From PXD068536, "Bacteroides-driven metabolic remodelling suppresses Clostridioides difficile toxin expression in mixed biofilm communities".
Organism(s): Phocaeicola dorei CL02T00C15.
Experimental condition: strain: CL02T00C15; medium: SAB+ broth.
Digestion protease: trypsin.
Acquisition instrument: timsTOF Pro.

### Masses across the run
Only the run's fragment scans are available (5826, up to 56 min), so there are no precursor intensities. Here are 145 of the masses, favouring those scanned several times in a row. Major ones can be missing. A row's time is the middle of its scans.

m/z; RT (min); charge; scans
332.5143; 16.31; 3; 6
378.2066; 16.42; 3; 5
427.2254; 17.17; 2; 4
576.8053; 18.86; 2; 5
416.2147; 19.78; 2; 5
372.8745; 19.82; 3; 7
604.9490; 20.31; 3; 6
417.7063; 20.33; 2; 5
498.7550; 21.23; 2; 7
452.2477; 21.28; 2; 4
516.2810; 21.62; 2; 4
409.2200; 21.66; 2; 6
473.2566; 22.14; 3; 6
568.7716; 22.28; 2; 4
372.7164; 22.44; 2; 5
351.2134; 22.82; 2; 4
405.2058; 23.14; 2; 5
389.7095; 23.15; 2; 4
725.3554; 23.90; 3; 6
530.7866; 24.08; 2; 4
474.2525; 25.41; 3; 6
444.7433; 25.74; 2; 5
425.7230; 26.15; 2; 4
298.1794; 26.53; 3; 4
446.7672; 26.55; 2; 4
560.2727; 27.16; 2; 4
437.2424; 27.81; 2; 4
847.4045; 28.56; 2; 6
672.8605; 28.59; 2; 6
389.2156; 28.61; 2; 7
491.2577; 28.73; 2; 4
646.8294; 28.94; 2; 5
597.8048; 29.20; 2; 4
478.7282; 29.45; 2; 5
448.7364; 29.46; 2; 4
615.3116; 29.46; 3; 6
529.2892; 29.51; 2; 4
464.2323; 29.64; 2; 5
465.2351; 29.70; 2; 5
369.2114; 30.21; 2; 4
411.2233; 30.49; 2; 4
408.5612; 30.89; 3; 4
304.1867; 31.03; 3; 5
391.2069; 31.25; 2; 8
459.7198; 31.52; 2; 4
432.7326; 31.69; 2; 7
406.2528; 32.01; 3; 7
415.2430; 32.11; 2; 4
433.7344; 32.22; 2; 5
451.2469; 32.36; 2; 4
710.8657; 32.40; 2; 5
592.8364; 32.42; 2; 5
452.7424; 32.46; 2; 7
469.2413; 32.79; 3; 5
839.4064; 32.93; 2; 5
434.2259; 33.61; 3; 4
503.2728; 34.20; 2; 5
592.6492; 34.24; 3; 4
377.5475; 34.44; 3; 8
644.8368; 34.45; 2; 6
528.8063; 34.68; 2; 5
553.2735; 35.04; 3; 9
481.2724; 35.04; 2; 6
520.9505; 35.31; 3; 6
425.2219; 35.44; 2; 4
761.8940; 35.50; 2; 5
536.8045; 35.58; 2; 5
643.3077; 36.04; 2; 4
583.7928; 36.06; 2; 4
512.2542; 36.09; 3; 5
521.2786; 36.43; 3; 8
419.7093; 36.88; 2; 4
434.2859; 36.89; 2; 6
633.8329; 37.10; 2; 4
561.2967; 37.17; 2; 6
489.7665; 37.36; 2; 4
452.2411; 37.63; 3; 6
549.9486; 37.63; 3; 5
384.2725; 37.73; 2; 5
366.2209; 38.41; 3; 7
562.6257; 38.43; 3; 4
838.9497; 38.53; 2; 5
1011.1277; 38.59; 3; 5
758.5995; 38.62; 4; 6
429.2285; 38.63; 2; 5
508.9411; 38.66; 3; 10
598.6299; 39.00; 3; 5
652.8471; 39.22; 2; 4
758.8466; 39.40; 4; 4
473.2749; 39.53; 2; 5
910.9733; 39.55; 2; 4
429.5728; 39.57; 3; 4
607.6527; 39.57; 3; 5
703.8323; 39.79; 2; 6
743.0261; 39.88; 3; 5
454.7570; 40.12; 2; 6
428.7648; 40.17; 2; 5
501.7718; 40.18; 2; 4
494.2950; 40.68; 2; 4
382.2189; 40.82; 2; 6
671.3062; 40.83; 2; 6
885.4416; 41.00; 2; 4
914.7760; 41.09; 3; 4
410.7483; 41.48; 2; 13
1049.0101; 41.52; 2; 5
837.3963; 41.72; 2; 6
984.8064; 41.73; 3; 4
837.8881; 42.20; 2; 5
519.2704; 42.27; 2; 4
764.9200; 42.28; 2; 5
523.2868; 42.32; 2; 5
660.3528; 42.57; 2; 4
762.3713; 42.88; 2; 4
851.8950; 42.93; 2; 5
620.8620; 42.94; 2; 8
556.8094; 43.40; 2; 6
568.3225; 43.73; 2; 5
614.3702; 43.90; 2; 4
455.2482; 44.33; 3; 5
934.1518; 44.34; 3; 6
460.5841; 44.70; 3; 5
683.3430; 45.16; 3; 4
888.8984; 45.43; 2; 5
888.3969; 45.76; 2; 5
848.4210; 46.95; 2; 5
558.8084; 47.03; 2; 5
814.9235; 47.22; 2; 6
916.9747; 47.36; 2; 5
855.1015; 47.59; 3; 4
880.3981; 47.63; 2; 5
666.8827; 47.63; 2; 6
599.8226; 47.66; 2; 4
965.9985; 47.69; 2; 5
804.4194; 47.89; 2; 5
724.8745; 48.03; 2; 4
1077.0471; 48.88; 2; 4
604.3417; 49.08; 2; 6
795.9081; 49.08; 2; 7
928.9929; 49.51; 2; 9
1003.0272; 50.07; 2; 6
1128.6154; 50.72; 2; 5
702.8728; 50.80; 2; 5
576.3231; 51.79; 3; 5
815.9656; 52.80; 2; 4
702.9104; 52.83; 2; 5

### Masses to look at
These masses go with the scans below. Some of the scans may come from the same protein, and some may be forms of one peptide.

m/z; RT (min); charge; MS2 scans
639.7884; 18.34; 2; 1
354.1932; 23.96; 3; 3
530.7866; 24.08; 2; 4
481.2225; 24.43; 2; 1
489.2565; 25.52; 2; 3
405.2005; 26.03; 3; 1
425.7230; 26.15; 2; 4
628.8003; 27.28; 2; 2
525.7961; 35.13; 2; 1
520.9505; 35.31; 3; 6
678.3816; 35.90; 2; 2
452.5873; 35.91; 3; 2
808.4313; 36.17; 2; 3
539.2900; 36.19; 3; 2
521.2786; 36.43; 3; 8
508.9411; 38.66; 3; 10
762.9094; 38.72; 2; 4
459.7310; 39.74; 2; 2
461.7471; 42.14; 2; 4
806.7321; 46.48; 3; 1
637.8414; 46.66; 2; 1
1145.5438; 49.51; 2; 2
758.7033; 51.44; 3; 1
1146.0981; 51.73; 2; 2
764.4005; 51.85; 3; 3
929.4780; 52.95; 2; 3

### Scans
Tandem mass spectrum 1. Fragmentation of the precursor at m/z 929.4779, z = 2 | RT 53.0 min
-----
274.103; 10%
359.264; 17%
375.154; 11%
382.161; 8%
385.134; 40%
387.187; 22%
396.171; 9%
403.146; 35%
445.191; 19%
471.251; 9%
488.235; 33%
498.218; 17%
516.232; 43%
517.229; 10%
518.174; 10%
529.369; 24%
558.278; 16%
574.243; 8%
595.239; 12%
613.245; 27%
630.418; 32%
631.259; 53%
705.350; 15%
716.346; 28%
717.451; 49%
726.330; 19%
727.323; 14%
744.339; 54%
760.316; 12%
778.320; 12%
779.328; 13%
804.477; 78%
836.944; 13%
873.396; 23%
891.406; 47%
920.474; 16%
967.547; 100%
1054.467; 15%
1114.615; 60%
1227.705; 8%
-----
Top candidate: GESELDLFYSSTGILVK, 99%
Matched peaks: b3 = 274.103; y3 = 359.264; a4 = 375.154; b4-H2O = 385.134; b4 = 403.146; SELD internal = 445.191; a5 = 488.235; b5-H2O = 498.218; b5 = 516.232; y5 = 529.369; b6-H2O = 613.245; y6 = 630.418; b6 = 631.259; a7 = 716.346; y7 = 717.451; b7-H2O = 726.330; b7 = 744.339; y8 = 804.477; b8-H2O = 873.396; b8 = 891.406; precursor-H2O^2 = 920.474; y9 = 967.547; b9 = 1054.467; y10 = 1114.615; y11 = 1227.705

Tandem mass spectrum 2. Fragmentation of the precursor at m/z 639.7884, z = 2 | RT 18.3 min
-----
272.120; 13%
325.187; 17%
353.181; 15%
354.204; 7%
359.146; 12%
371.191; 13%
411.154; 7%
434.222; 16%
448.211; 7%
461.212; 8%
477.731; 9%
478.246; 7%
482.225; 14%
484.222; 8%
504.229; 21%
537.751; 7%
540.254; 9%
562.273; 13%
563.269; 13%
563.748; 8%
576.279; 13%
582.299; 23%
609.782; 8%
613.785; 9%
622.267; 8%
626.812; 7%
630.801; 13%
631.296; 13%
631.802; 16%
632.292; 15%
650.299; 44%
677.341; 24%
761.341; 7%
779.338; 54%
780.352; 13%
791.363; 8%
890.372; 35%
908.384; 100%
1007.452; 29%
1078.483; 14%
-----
Top candidate: EAAVEESEEGTK, 99%
Matched peaks: b3 = 272.120; b4-H2O = 353.181; b4 = 371.191; y4 = 434.222; b5-H2O = 482.225; y9^2 = 504.229; y5 = 563.269; y6-H2O = 632.292; y6 = 650.299; y7 = 779.338; y8-H2O = 890.372; y8 = 908.384; y9 = 1007.452; y10 = 1078.483

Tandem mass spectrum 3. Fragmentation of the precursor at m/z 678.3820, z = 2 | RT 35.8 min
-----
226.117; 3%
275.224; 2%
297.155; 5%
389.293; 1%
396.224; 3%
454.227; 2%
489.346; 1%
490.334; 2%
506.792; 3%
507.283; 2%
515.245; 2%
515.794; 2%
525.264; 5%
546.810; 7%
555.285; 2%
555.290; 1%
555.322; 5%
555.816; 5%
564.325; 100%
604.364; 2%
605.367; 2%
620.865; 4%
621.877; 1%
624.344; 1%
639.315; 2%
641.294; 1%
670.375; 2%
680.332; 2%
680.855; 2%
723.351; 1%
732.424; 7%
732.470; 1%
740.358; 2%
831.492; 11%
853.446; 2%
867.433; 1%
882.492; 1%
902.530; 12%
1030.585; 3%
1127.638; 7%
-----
Top candidate: DLPQAVQDTIKK, 99%
Matched peaks: PQ internal = 226.117; PQA internal = 297.155; PQAV internal = 396.224; b4 = 454.227; y4 = 489.346; y9-H2O^2 = 506.792; y9-NH3^2 = 507.283; y9^2 = 515.794; b5 = 525.264; y10-H2O^2 = 555.322; y10-NH3^2 = 555.816; y10^2 = 564.325; y5 = 604.364; y11^2 = 620.865; y6 = 732.424; y7 = 831.492; y8 = 902.530; y9 = 1030.585; y10 = 1127.638

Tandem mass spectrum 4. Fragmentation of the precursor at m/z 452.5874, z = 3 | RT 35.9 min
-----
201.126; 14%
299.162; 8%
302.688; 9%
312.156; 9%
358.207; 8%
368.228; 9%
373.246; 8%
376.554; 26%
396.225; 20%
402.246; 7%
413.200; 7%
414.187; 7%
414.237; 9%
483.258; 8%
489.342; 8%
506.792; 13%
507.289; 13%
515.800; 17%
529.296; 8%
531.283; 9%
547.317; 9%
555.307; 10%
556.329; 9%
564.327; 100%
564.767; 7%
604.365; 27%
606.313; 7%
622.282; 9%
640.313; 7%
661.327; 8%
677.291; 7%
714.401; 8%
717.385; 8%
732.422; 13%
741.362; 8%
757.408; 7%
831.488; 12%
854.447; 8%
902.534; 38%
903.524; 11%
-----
Same neutral mass as scan 3, in a different charge state and at about the same time. Shared peaks include that scan's y4, y5, y6, y7, y8, y9^2 and y10^2.
Top candidate: DLPQAVQDTIKK, 99%
Matched peaks: a2 = 201.126; y5^2 = 302.688; y6-NH3^2 = 358.207; y10^3 = 376.554; PQAV internal = 396.225; y4 = 489.342; y9-H2O^2 = 506.792; y9-NH3^2 = 507.289; y9^2 = 515.800; y10^2 = 564.327; y5 = 604.365; y6 = 732.422; y7 = 831.488; y8 = 902.534

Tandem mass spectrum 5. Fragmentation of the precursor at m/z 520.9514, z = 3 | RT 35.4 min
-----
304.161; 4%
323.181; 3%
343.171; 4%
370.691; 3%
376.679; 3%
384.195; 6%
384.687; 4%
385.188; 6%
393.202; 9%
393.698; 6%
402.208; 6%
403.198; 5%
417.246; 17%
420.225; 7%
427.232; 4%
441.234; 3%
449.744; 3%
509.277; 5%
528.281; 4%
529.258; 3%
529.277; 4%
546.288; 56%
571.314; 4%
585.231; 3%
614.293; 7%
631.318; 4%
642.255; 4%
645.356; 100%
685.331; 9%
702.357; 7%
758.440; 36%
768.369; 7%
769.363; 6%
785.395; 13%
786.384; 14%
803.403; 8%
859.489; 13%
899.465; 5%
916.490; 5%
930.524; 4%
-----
Top candidate: QKYPNATIVEIER, 99%
Matched peaks: y2 = 304.161; y5^2 = 323.181; b6-NH3^2 = 343.171; b7-H2O^2 = 393.202; b7^2 = 402.208; b3-NH3 = 403.198; y3 = 417.246; b3 = 420.225; b8-H2O^2 = 449.744; y4-H2O = 528.281; y4-NH3 = 529.258; y4 = 546.288; y10^2 = 571.314; b5-NH3 = 614.293; b5 = 631.318; y5 = 645.356; b6-NH3 = 685.331; b6 = 702.357; y6 = 758.440; b7-H2O = 785.395; b7-NH3 = 786.384; b7 = 803.403; y7 = 859.489; b8-NH3 = 899.465; b8 = 916.490; y8 = 930.524

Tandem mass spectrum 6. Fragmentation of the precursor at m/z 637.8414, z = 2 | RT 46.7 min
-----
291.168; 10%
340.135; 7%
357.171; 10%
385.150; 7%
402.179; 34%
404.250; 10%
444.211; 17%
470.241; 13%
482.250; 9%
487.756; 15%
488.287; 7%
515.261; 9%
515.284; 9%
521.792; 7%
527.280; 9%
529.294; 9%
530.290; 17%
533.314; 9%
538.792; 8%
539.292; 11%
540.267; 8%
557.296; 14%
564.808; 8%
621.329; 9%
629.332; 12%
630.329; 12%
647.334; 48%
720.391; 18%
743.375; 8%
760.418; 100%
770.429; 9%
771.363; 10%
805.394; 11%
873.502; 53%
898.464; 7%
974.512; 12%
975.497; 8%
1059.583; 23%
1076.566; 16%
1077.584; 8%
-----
Top candidate: TNWLIDQIGSK, 99%
Matched peaks: y3 = 291.168; b3-NH3 = 385.150; b3 = 402.179; y4 = 404.250; b4 = 515.261; y5-NH3 = 515.284; y9^2 = 530.290; precursor-NH3^2 = 629.332; y6 = 647.334; b6 = 743.375; y7 = 760.418; y8 = 873.502; y9 = 1059.583

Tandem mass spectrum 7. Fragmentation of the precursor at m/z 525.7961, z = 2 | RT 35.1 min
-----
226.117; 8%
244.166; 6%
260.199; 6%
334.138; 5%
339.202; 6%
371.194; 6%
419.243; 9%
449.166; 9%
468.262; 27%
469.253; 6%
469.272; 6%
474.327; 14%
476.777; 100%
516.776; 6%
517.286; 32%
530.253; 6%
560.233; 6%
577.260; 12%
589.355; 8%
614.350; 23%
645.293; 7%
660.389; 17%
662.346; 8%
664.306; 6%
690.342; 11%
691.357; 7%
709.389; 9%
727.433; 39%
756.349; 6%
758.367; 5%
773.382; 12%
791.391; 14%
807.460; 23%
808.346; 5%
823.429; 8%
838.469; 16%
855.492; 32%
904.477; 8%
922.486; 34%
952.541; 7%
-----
Top candidate: KDFADLTIK, 99%
Matched peaks: b2-H2O = 226.117; y2 = 260.199; DFA internal = 334.138; DFAD internal = 449.166; y4 = 474.327; precursor-NH3^2 = 517.286; b5-NH3 = 560.233; b5 = 577.260; y5 = 589.355; y6 = 660.389; a6 = 662.346; b6 = 690.342; b7-H2O = 773.382; b7 = 791.391; y7 = 807.460; b8 = 904.477; y8 = 922.486

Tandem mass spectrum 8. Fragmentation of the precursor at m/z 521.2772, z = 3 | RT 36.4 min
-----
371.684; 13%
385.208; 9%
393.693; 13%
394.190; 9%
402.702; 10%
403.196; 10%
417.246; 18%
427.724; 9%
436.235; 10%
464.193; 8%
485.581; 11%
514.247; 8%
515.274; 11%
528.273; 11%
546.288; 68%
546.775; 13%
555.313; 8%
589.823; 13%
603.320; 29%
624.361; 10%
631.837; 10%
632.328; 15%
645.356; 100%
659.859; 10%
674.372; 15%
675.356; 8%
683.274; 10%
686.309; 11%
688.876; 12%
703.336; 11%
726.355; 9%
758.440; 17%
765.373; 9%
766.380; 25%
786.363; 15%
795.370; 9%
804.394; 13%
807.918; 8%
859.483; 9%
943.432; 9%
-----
Relative to scan 5, the neutral mass is about 0.98 Da heavier. Shared peaks include scan 5's y3, y4, y5, y6 and y7. Moved by the same mass, divided by the ion's charge: scan 5's b6 to 703.336, b7 to 804.394, b7^2 to 402.702.
Top candidate: QKYPN[Deamidated]ATIVEIER, 65%; alternatively Q[Deamidated]KYPNATIVEIER, 20%
The doubt is over which residue is modified.
Matched peaks, taking the likeliest candidate: b7-H2O^2 = 393.693; b7-NH3^2 = 394.190; b7^2 = 402.702; b3-NH3 = 403.196; y3 = 417.246; precursor-H2O^3 = 515.274; y4-H2O = 528.273; y4 = 546.288; y5 = 645.356; b6-NH3 = 686.309; b6 = 703.336; y6 = 758.440; b7-H2O = 786.363; b7 = 804.394; y7 = 859.483

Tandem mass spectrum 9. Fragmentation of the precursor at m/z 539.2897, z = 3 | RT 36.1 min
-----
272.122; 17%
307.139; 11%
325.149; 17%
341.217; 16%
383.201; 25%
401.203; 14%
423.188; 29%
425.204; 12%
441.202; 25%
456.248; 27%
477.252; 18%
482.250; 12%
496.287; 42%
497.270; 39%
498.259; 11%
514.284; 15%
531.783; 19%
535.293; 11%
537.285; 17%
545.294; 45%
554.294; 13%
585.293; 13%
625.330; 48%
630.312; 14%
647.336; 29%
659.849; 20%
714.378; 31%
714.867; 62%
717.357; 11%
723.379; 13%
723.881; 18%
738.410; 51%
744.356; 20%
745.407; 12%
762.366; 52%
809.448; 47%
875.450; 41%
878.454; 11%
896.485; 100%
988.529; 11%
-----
Top candidate: GLQEVTILDENKEK, 90%
Matched peaks: y9^2 = 545.294; y5-NH3 = 630.312; y5 = 647.336; y12-H2O^2 = 714.378; y12-NH3^2 = 714.867; y12^2 = 723.379; y12^2 iso1 = 723.881; y6-H2O = 744.356; y6 = 762.366; y7 = 875.450; y8 = 988.529

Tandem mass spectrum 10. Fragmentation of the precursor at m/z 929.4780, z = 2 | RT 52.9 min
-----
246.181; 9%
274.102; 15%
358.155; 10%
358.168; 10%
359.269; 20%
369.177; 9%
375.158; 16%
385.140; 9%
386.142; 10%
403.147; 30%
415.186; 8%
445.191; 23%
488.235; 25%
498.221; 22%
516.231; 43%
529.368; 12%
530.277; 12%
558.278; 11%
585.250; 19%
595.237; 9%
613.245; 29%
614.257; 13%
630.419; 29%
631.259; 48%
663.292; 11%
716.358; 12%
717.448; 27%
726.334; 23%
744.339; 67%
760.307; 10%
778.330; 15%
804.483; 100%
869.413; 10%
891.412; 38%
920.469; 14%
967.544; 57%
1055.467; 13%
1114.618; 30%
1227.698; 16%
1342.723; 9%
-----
The same precursor as scan 1 and at about the same time. The peaks in common include scan 1's y3, y5, y6, y7, y8, y9, y10 and y11.
Top candidate: GESELDLFYSSTGILVK, 99%
Matched peaks: y2 = 246.181; b3 = 274.102; y3 = 359.269; b4-H2O = 385.140; b4 = 403.147; SELD internal = 445.191; a5 = 488.235; b5-H2O = 498.221; b5 = 516.231; y5 = 529.368; b6-H2O = 613.245; y6 = 630.419; b6 = 631.259; y7 = 717.448; b7-H2O = 726.334; b7 = 744.339; y8 = 804.483; b8 = 891.412; precursor-H2O^2 = 920.469; y9 = 967.544; y10 = 1114.618; y11 = 1227.698; y12 = 1342.723

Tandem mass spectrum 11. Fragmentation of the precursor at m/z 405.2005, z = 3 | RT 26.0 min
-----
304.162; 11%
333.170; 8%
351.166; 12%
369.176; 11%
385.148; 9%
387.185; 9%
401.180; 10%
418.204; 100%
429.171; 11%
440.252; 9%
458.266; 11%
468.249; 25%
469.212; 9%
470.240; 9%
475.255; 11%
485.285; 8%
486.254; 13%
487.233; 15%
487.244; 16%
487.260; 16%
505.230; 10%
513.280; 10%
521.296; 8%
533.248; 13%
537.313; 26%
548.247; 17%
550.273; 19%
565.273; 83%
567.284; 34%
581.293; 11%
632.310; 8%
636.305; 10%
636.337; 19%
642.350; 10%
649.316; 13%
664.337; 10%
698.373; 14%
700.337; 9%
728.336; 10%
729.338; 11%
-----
Top candidate: EKEVYFNER, 99%
Matched peaks: y2 = 304.162; b3-H2O = 369.176; b3 = 387.185; y3-NH3 = 401.180; y3 = 418.204; b4-H2O = 468.249; b4 = 486.254; y4-NH3 = 548.247; y4 = 565.273; b5 = 649.316; y5 = 728.336

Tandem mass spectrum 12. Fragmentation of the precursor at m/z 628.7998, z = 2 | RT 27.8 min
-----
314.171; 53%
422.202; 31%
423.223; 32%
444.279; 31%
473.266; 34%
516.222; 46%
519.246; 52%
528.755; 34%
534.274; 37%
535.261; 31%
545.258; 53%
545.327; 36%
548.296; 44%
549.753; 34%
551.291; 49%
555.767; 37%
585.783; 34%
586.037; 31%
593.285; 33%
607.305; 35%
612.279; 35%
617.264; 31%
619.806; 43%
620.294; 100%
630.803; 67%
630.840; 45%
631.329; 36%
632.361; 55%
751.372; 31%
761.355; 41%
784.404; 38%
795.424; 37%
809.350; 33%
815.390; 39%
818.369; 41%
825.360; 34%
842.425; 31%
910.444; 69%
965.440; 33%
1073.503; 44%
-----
Top candidate: KYFGPEGEMAK, 90%
Matched peaks: b3-NH3 = 422.202; y5 = 535.261; precursor-H2O^2 = 619.806; precursor-NH3^2 = 620.294; y7 = 761.355; y8 = 818.369; y9 = 965.440

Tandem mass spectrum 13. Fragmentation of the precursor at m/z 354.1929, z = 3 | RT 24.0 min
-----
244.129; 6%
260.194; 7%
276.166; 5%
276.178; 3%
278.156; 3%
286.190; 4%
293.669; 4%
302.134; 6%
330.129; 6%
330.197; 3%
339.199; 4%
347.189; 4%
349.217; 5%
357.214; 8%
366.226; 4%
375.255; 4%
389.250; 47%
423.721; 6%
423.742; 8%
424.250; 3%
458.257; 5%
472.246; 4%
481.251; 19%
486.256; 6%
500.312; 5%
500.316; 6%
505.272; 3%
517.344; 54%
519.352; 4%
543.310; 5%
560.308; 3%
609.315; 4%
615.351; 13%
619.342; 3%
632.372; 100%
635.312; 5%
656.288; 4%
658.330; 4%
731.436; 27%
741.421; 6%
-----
Top candidate: VDDVDKLTR, 99%
Matched peaks: DK internal = 244.129; y2 = 276.166; a3 = 302.134; b3 = 330.129; DKL internal = 357.214; y6^2 = 366.226; y3 = 389.250; y7^2 = 423.742; DKLT internal = 458.257; y8-H2O^2 = 472.246; y8^2 = 481.251; y4-NH3 = 500.316; y4 = 517.344; y5-NH3 = 615.351; y5 = 632.372; y6 = 731.436

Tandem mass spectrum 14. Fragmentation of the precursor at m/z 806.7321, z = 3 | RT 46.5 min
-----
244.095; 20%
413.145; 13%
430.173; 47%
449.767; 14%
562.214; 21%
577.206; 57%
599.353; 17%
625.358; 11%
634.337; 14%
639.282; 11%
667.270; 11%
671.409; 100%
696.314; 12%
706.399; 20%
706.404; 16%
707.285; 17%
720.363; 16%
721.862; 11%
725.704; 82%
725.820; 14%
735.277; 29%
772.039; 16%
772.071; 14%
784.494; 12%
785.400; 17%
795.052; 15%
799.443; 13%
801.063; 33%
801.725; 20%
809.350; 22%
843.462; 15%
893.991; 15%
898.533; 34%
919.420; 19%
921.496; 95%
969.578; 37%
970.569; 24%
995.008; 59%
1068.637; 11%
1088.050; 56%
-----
Top candidate: NEWM[Oxidation]GTSWDVQVANLPEAVKK, 90%
Matched peaks: b2 = 244.095; b3-NH3 = 413.145; b3 = 430.173; y8^2 = 449.767; b4 = 577.206; y6 = 671.409; a6 = 707.285; y19^3 = 725.704; b6 = 735.277; y7 = 784.494; precursor-CH4SO^3 = 785.400; precursor-NH3^3 = 801.063; y8 = 898.533; y17^2 = 921.496; y9 = 969.578; y18^2 = 995.008; y10 = 1068.637; y19^2 = 1088.050

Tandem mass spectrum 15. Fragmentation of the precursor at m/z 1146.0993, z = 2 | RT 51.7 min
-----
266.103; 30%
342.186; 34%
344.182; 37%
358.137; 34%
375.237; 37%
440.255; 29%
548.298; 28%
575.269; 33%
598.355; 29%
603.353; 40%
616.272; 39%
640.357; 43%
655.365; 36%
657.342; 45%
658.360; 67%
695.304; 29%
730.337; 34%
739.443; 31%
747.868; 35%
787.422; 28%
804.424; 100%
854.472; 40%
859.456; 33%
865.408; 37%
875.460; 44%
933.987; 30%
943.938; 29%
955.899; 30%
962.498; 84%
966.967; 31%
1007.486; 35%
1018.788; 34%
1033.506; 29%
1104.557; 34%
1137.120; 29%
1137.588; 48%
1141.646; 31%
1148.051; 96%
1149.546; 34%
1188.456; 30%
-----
Top candidate: GSAQSIIFASPSIDISNEVLSR, 60%
Matched peaks: y3 = 375.237; y5 = 603.353; b8 = 804.424; b9 = 875.460; b10 = 962.498; precursor-NH3^2 = 1137.588

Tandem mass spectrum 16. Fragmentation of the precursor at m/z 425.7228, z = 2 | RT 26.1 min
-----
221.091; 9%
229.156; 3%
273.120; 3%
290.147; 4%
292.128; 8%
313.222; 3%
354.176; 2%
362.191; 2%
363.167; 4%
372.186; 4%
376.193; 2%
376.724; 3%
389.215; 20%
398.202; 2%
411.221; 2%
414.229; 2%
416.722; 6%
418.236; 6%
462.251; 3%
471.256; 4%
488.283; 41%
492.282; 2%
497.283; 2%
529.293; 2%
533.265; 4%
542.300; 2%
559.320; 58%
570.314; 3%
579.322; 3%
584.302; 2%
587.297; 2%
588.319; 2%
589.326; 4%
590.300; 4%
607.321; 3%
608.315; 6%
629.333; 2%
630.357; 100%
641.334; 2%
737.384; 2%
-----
Top candidate: GYAAVVDR, 99%
Matched peaks: b2 = 221.091; y2-NH3 = 273.120; y2 = 290.147; b3 = 292.128; b4 = 363.167; y3-NH3 = 372.186; y3 = 389.215; precursor-H2O^2 = 416.722; y4-NH3 = 471.256; y4 = 488.283; y5-NH3 = 542.300; y5 = 559.320; y6 = 630.357

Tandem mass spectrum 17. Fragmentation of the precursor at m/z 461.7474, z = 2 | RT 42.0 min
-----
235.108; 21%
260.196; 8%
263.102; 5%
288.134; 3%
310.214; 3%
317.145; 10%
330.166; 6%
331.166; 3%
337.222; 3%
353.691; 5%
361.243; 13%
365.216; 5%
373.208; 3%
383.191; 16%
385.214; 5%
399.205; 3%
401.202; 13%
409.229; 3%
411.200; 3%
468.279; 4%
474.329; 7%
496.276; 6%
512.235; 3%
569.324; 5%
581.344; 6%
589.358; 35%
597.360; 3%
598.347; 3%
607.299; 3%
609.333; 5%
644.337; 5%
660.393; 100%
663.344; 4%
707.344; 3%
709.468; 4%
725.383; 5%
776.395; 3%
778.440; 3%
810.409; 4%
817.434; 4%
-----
Against scan 7, the neutral mass is about 128.10 Da lighter. Shared peaks include scan 7's y2, y4, y5 and y6.
Top candidate: DFADLTIK, 99%
Matched peaks: a2 = 235.108; y2 = 260.196; b2 = 263.102; DLT internal = 330.166; y3 = 361.243; ADLT internal = 401.202; y4 = 474.329; y5 = 589.358; y6 = 660.393

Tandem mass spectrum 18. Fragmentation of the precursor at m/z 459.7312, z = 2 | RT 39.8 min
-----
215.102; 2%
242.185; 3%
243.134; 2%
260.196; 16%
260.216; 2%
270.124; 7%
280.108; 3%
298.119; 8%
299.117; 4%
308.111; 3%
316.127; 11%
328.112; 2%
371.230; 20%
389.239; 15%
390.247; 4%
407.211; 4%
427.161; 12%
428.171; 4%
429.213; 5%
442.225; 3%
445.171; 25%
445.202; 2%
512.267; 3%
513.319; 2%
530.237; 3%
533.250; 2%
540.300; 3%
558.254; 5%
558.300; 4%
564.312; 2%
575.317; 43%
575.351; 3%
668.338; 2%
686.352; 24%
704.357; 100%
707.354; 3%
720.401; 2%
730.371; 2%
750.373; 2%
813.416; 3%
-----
Top candidate: DVEWELK, 98%
Matched peaks: b2 = 215.102; y2-H2O = 242.185; EL internal = 243.134; y2 = 260.196; EW-H2O internal = 298.119; EW internal = 316.127; y3-H2O = 371.230; y3 = 389.239; EWE-H2O internal = 427.161; WEL internal = 429.213; EWE internal = 445.171; EWEL internal = 558.254; y4 = 575.317; y5-H2O = 686.352; y5 = 704.357

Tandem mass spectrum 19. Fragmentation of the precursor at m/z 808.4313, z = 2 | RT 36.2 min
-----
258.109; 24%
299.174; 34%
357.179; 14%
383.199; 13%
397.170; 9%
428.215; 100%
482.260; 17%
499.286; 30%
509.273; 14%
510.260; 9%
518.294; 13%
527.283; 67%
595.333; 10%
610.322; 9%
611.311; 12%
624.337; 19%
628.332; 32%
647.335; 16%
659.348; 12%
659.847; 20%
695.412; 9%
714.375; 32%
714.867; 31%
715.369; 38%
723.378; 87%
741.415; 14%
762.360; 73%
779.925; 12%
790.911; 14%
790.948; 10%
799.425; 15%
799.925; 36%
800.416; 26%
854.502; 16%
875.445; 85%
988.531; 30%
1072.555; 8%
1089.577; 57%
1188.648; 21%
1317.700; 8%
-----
Same neutral mass as scan 9, at another charge and at about the same time. The peaks in common include that scan's y5, y6, y7, y8 and y12^2.
Top candidate: GLQEVTILDENKEK, 99%
Matched peaks: QE internal = 258.109; b3 = 299.174; QEV internal = 357.179; b4 = 428.215; a5 = 499.286; b5-H2O = 509.273; b5-NH3 = 510.260; y4 = 518.294; b5 = 527.283; b6-H2O = 610.322; b6-NH3 = 611.311; b6 = 628.332; y5 = 647.335; y11^2 = 659.348; y12-H2O^2 = 714.375; y12-NH3^2 = 714.867; y12-NH3^2 iso1 = 715.369; y12^2 = 723.378; b7 = 741.415; y6 = 762.360; y13^2 = 779.925; precursor-H2O^2 = 799.425; precursor-NH3^2 = 799.925; b8 = 854.502; y7 = 875.445; y8 = 988.531; y9-NH3 = 1072.555; y9 = 1089.577; y10 = 1188.648; y11 = 1317.700

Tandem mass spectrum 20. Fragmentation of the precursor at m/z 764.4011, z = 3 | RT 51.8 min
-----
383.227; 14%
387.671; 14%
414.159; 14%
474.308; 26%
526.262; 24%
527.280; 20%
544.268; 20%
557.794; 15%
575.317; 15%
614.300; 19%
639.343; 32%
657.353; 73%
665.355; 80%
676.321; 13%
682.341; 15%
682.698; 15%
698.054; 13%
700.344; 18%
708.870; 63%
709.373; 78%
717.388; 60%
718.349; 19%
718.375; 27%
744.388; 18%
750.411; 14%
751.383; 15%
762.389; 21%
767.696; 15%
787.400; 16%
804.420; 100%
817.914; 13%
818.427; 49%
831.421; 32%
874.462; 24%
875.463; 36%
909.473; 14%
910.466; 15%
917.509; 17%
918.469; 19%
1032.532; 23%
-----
Top candidate: GSAQSIIFASPSIDISNEVLSR, 90%
Matched peaks: b5-NH3 = 414.159; y4 = 474.308; b6-H2O = 526.262; b6 = 544.268; b7-H2O = 639.343; b7 = 657.353; y12^2 = 665.355; y13^2 = 708.870; y13^2 iso1 = 709.373; y6 = 717.388; y14^2 = 744.388; b8-NH3 = 787.400; b8 = 804.420; y15^2 = 817.914; y16^2 = 874.462; b9 = 875.463; y8 = 917.509; y9 = 1032.532

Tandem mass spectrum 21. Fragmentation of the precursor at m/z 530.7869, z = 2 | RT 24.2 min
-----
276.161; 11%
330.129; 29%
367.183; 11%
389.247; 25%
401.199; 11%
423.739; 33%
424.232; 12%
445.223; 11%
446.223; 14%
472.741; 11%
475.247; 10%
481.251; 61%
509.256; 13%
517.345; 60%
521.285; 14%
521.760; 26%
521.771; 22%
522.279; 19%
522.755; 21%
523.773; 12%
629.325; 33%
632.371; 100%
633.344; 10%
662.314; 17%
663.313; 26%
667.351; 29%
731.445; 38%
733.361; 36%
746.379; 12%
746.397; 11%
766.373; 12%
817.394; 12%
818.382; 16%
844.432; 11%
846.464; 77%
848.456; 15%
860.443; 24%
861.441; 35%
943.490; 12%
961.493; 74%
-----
Same neutral mass as scan 13, in a different charge state and at about the same time. Shared peaks include scan 13's b3, y2, y3, y4, y5, y6, y7^2 and y8^2.
Top candidate: VDDVDKLTR, 99%
Matched peaks: y2 = 276.161; b3 = 330.129; y3 = 389.247; y7^2 = 423.739; y8-NH3^2 = 472.741; y8^2 = 481.251; y4 = 517.345; precursor-H2O^2 = 521.771; precursor-NH3^2 = 522.279; y5 = 632.371; y6 = 731.445; y7 = 846.464; y8-H2O = 943.490; y8 = 961.493

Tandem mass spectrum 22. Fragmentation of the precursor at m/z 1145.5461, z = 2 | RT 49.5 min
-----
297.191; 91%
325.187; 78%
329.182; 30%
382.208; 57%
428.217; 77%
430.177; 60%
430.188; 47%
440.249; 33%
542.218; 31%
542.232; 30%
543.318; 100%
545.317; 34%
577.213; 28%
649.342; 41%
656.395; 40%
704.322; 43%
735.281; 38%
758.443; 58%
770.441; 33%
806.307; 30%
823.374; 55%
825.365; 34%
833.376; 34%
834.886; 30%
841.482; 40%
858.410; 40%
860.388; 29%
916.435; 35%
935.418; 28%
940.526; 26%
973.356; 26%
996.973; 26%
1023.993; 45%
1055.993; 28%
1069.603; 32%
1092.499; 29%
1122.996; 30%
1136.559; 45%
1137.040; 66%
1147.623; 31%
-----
Relative to scan 14, the neutral mass is about 128.10 Da lighter. Recurring here: scan 14's b3, b4 and b6. Shifted by that mass, divided by the ion's charge: scan 14's y6 to 543.318 (y5 here), y7 to 656.395 (y6 here), y8 to 770.441 (y7 here), y9 to 841.482 (y8 here), y19^2 to 1023.993 (y18^2 here).
Top candidate: NEWM[Oxidation]GTSWDVQVANLPEAVK, 90%
Matched peaks: NLP internal = 325.187; b3 = 430.177; y5 = 543.318; b4 = 577.213; y6 = 656.395; b6 = 735.281; y7 = 770.441; y8 = 841.482; y18^2 = 1023.993; precursor-H2O^2 = 1136.559; precursor-NH3^2 = 1137.040

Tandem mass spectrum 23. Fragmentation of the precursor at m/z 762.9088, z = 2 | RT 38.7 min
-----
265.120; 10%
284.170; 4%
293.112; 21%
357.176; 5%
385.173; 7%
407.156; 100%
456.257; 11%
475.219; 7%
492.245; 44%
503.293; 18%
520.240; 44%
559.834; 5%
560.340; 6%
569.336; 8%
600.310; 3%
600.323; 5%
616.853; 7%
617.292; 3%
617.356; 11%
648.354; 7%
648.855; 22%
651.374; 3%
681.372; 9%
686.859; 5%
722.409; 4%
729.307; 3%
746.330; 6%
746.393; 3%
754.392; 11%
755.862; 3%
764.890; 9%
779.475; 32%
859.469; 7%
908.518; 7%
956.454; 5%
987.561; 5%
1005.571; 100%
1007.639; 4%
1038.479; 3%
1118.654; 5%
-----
Top candidate: YENLPEPILTAHK, 99%
Matched peaks: a2 = 265.120; y2 = 284.170; b2 = 293.112; ENL internal = 357.176; b3 = 407.156; y4 = 456.257; a4 = 492.245; y9^2 = 503.293; b4 = 520.240; y10^2 = 559.834; y10^2 iso1 = 560.340; y5 = 569.336; y11^2 = 616.853; b5 = 617.292; PEPILT internal = 651.374; y12^2 = 681.372; b6-NH3 = 729.307; b6 = 746.330; precursor-NH3^2 = 754.392; y7 = 779.475; y8 = 908.518; y9-H2O = 987.561; y9 = 1005.571; y10 = 1118.654

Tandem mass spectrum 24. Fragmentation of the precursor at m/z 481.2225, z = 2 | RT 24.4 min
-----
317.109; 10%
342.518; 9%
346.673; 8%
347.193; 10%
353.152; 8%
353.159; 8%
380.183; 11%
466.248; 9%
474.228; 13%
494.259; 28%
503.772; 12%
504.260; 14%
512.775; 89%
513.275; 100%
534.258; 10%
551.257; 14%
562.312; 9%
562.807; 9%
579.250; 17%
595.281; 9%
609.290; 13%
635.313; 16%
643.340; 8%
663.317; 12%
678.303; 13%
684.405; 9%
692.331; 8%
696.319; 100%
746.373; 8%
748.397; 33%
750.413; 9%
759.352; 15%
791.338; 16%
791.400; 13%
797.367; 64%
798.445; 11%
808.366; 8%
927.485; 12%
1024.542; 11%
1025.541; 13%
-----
Top candidate: unassigned
Seems to contain ions of: YTSDFAEK/2 at m/z 480.72, with y3 = 347.193; y4 = 494.259; y5 = 609.290; y6 = 696.319; y7 = 797.367

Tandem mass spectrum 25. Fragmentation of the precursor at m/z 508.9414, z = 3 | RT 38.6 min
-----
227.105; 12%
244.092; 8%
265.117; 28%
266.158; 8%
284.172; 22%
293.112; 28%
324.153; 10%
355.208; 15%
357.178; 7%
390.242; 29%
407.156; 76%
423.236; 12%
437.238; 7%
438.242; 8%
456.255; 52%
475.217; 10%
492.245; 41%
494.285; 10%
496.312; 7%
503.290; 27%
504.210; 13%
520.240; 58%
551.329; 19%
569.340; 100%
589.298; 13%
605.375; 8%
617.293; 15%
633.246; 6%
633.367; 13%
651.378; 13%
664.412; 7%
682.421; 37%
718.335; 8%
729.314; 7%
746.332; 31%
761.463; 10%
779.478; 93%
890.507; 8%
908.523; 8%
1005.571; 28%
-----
The same neutral mass as scan 23, in a different charge state and at about the same time. Shared peaks include scan 23's b6, y2, y4, y5, y7, y8, y9 and y9^2.
Top candidate: YENLPEPILTAHK, 99%
Matched peaks: PE internal = 227.105; EN internal = 244.092; a2 = 265.117; y2-H2O = 266.158; y2 = 284.172; b2 = 293.112; PEP internal = 324.153; y3 = 355.208; ENL internal = 357.178; y7^2 = 390.242; b3 = 407.156; LTAH internal = 423.236; LPEP internal = 437.238; y4-H2O = 438.242; y4 = 456.255; a4 = 492.245; y9-H2O^2 = 494.285; PILTA internal = 496.312; y9^2 = 503.290; b4 = 520.240; y5-H2O = 551.329; y5 = 569.340; a5 = 589.298; b5 = 617.293; PILTAH internal = 633.367; y6-H2O = 664.412; y6 = 682.421; a6 = 718.335; b6-NH3 = 729.314; b6 = 746.332; y7-H2O = 761.463; y7 = 779.478; y8-H2O = 890.507; y8 = 908.523; y9 = 1005.571

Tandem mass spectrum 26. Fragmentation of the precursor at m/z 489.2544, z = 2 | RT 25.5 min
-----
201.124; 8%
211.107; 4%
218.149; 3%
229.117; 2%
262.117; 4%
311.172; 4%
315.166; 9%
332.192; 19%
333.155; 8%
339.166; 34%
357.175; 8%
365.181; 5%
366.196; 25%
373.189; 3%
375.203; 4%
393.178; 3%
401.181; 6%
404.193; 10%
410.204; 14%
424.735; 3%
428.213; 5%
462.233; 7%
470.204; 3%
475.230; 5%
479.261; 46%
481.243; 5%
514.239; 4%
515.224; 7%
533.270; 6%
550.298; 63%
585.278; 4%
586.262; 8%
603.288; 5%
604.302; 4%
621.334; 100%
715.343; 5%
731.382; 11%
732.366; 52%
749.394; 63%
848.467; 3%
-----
Top candidate: EVQAAFNAK, 99%
Matched peaks: a2 = 201.124; b2-H2O = 211.107; y2 = 218.149; b2 = 229.117; FN internal = 262.117; y6^2 = 311.172; y3-NH3 = 315.166; y3 = 332.192; AFN internal = 333.155; b3-H2O = 339.166; b3 = 357.175; y7^2 = 375.203; AAFN internal = 404.193; b4-H2O = 410.204; y8^2 = 424.735; b4 = 428.213; y4-NH3 = 462.233; y4 = 479.261; b5-H2O = 481.243; y5-NH3 = 533.270; y5 = 550.298; y6-NH3 = 604.302; y6 = 621.334; y7-NH3 = 732.366; y7 = 749.394; y8 = 848.467

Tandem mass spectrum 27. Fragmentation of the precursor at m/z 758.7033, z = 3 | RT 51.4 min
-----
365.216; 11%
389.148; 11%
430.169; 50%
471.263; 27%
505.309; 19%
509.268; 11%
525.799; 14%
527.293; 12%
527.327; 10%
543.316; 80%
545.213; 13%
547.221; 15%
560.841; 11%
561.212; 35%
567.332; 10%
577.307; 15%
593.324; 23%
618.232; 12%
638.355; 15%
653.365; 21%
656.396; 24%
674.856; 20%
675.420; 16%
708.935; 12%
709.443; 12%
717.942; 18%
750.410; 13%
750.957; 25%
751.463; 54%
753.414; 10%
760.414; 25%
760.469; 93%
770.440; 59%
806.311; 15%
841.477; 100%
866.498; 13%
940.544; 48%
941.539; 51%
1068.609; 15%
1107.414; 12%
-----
Against scan 22, this peptide measures about 15.99 Da lighter. Recurring here: that scan's b3, y5, y6, y7 and y8. Shifted by that mass: scan 22's b4 to 561.212.
Top candidate: NEWMGTSWDVQVANLPEAVK, 99%
Matched peaks: b3 = 430.169; y10-H2O^2 = 525.799; y5 = 543.316; b4 = 561.212; b5 = 618.232; y6 = 656.396; y7-NH3 = 753.414; y7 = 770.440; b7 = 806.311; y8 = 841.477; y9 = 940.544; y9 iso1 = 941.539; y10 = 1068.609; b9 = 1107.414

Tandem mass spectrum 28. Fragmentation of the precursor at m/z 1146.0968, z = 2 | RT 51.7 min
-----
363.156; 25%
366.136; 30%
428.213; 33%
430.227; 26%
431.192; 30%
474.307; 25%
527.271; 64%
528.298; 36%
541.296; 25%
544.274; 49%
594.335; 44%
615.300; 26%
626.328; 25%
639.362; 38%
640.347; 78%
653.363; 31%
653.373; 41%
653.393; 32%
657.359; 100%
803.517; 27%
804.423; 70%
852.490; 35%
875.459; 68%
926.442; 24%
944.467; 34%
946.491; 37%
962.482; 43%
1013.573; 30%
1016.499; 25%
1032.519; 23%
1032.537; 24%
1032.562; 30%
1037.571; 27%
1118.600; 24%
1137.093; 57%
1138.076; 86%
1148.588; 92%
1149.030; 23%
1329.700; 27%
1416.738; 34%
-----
The same neutral mass as scan 20, at another charge and at about the same time. Recurring here: that scan's b6, b7, b8, b9, y4 and y9.
Top candidate: GSAQSIIFASPSIDISNEVLSR, 90%
Matched peaks: b5 = 431.192; y4 = 474.307; b6 = 544.274; b7 = 657.359; b8 = 804.423; b9 = 875.459; b10-H2O = 944.467; b10 = 962.482; y9 = 1032.537; precursor-H2O^2 = 1137.093; y12 = 1329.700; y13 = 1416.738

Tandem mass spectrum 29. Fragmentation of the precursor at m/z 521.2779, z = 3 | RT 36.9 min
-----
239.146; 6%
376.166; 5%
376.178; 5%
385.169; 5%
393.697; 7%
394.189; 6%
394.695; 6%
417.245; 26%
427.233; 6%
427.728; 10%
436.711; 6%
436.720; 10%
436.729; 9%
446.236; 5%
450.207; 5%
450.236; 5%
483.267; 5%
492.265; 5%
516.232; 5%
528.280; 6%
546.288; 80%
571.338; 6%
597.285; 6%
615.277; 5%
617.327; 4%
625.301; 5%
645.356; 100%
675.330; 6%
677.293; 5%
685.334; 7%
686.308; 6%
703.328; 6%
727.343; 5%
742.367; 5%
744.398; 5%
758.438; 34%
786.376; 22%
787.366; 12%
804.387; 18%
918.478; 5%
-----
Compared with scan 5, this peptide measures about 0.98 Da heavier. The peaks in common include scan 5's y3, y4, y5 and y6. Shifted by that mass: scan 5's b7 to 804.387.
Top candidate: QKYPN[Deamidated]ATIVEIER, 80%
Matched peaks: PN[Deamidated]AT internal = 385.169; b7-H2O^2 = 393.697; b7-NH3^2 = 394.189; y3 = 417.245; b8-H2O^2 = 450.236; y4-H2O = 528.280; y4 = 546.288; b5-NH3 = 615.277; y5 = 645.356; b6-H2O = 685.334; b6-NH3 = 686.308; y6 = 758.438; b7-H2O = 786.376; b7-NH3 = 787.366; b7 = 804.387

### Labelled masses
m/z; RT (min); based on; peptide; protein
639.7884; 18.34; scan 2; EAAVEESEEGTK; Beta-lactamase-inhibitor-like PepSY-like domain-containing protein (A0AA37NJR6)
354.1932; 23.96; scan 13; VDDVDKLTR; Putative beta-lactamase-inhibitor-like PepSY-like domain-containing protein (A0A4R4GDZ2)
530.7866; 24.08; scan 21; VDDVDKLTR; Putative beta-lactamase-inhibitor-like PepSY-like domain-containing protein (A0A4R4GDZ2)
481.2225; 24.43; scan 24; unassigned; -
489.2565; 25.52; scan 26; EVQAAFNAK; Putative beta-lactamase-inhibitor-like PepSY-like domain-containing protein (A0A4R4GDZ2)
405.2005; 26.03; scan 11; EKEVYFNER; Putative beta-lactamase-inhibitor-like PepSY-like domain-containing protein (A0A4R4GDZ2)
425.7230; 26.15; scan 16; GYAAVVDR; Membrane protein (A0A076IZC8)
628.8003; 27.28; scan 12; KYFGPEGEMAK; Membrane protein (A0A076IZC8)
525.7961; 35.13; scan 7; KDFADLTIK; Beta-lactamase-inhibitor-like PepSY-like domain-containing protein (A0AA37NJR6)
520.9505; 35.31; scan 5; QKYPNATIVEIER; Putative beta-lactamase-inhibitor-like PepSY-like domain-containing protein (A0A4R4GDZ2)
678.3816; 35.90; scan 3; DLPQAVQDTIKK; Beta-lactamase-inhibitor-like PepSY-like domain-containing protein (A0AA37NJR6)
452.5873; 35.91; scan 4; DLPQAVQDTIKK; Beta-lactamase-inhibitor-like PepSY-like domain-containing protein (A0AA37NJR6)
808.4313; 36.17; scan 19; GLQEVTILDENKEK; Putative beta-lactamase-inhibitor-like PepSY-like domain-containing protein (A0A4R4GDZ2)
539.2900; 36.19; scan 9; GLQEVTILDENKEK; Putative beta-lactamase-inhibitor-like PepSY-like domain-containing protein (A0A4R4GDZ2)
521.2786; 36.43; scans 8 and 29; QKYPN[Deamidated]ATIVEIER (uncertain); Putative beta-lactamase-inhibitor-like PepSY-like domain-containing protein (A0A4R4GDZ2), if the peptide is right
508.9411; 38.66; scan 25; YENLPEPILTAHK; Putative beta-lactamase-inhibitor-like PepSY-like domain-containing protein (A0A4R4GDZ2)
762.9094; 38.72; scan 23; YENLPEPILTAHK; Putative beta-lactamase-inhibitor-like PepSY-like domain-containing protein (A0A4R4GDZ2)
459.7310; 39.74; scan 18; DVEWELK; Putative beta-lactamase-inhibitor-like PepSY-like domain-containing protein (A0A4R4GDZ2)
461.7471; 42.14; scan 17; DFADLTIK; Beta-lactamase-inhibitor-like PepSY-like domain-containing protein (A0AA37NJR6)
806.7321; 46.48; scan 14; NEWM[Oxidation]GTSWDVQVANLPEAVKK; Putative beta-lactamase-inhibitor-like PepSY-like domain-containing protein (A0A4R4GDZ2)
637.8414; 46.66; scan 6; TNWLIDQIGSK; Peptidylprolyl isomerase (A0AA37KBR4)
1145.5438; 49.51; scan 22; NEWM[Oxidation]GTSWDVQVANLPEAVK; Putative beta-lactamase-inhibitor-like PepSY-like domain-containing protein (A0A4R4GDZ2)
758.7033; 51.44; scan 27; NEWMGTSWDVQVANLPEAVK; Putative beta-lactamase-inhibitor-like PepSY-like domain-containing protein (A0A4R4GDZ2)
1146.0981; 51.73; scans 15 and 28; GSAQSIIFASPSIDISNEVLSR; Membrane protein (A0A076IZC8)
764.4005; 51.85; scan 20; GSAQSIIFASPSIDISNEVLSR; Membrane protein (A0A076IZC8)
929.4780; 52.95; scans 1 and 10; GESELDLFYSSTGILVK; Putative beta-lactamase-inhibitor-like PepSY-like domain-containing protein (A0A4R4GDZ2)

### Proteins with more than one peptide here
- Scans 1, 5, 8, 9, 10, 11, 13, 14, 18, 19, 21, 22, 23, 25, 26 and 27: 10 peptides of Putative beta-lactamase-inhibitor-like PepSY-like domain-containing protein (E1I98_17580, A0A4R4GDZ2). These scans cover residues 40-48, 54-60, 95-107, 116-124, 138-154, 183-195 and 198-239 of its 288 residues. Scan 29 may belong here too.
- Scans 2, 3, 4, 7 and 17: 4 peptides of Beta-lactamase-inhibitor-like PepSY-like domain-containing protein (CE91St7_46580, A0AA37NJR6). These scans cover residues 44-75 of its 101 residues.
- Scans 12, 16, 20 and 28: 3 peptides of Membrane protein (CE91St7_08910, A0A076IZC8). These scans cover residues 102-112 and 137-166 of its 171 residues. Scan 15 may belong here too.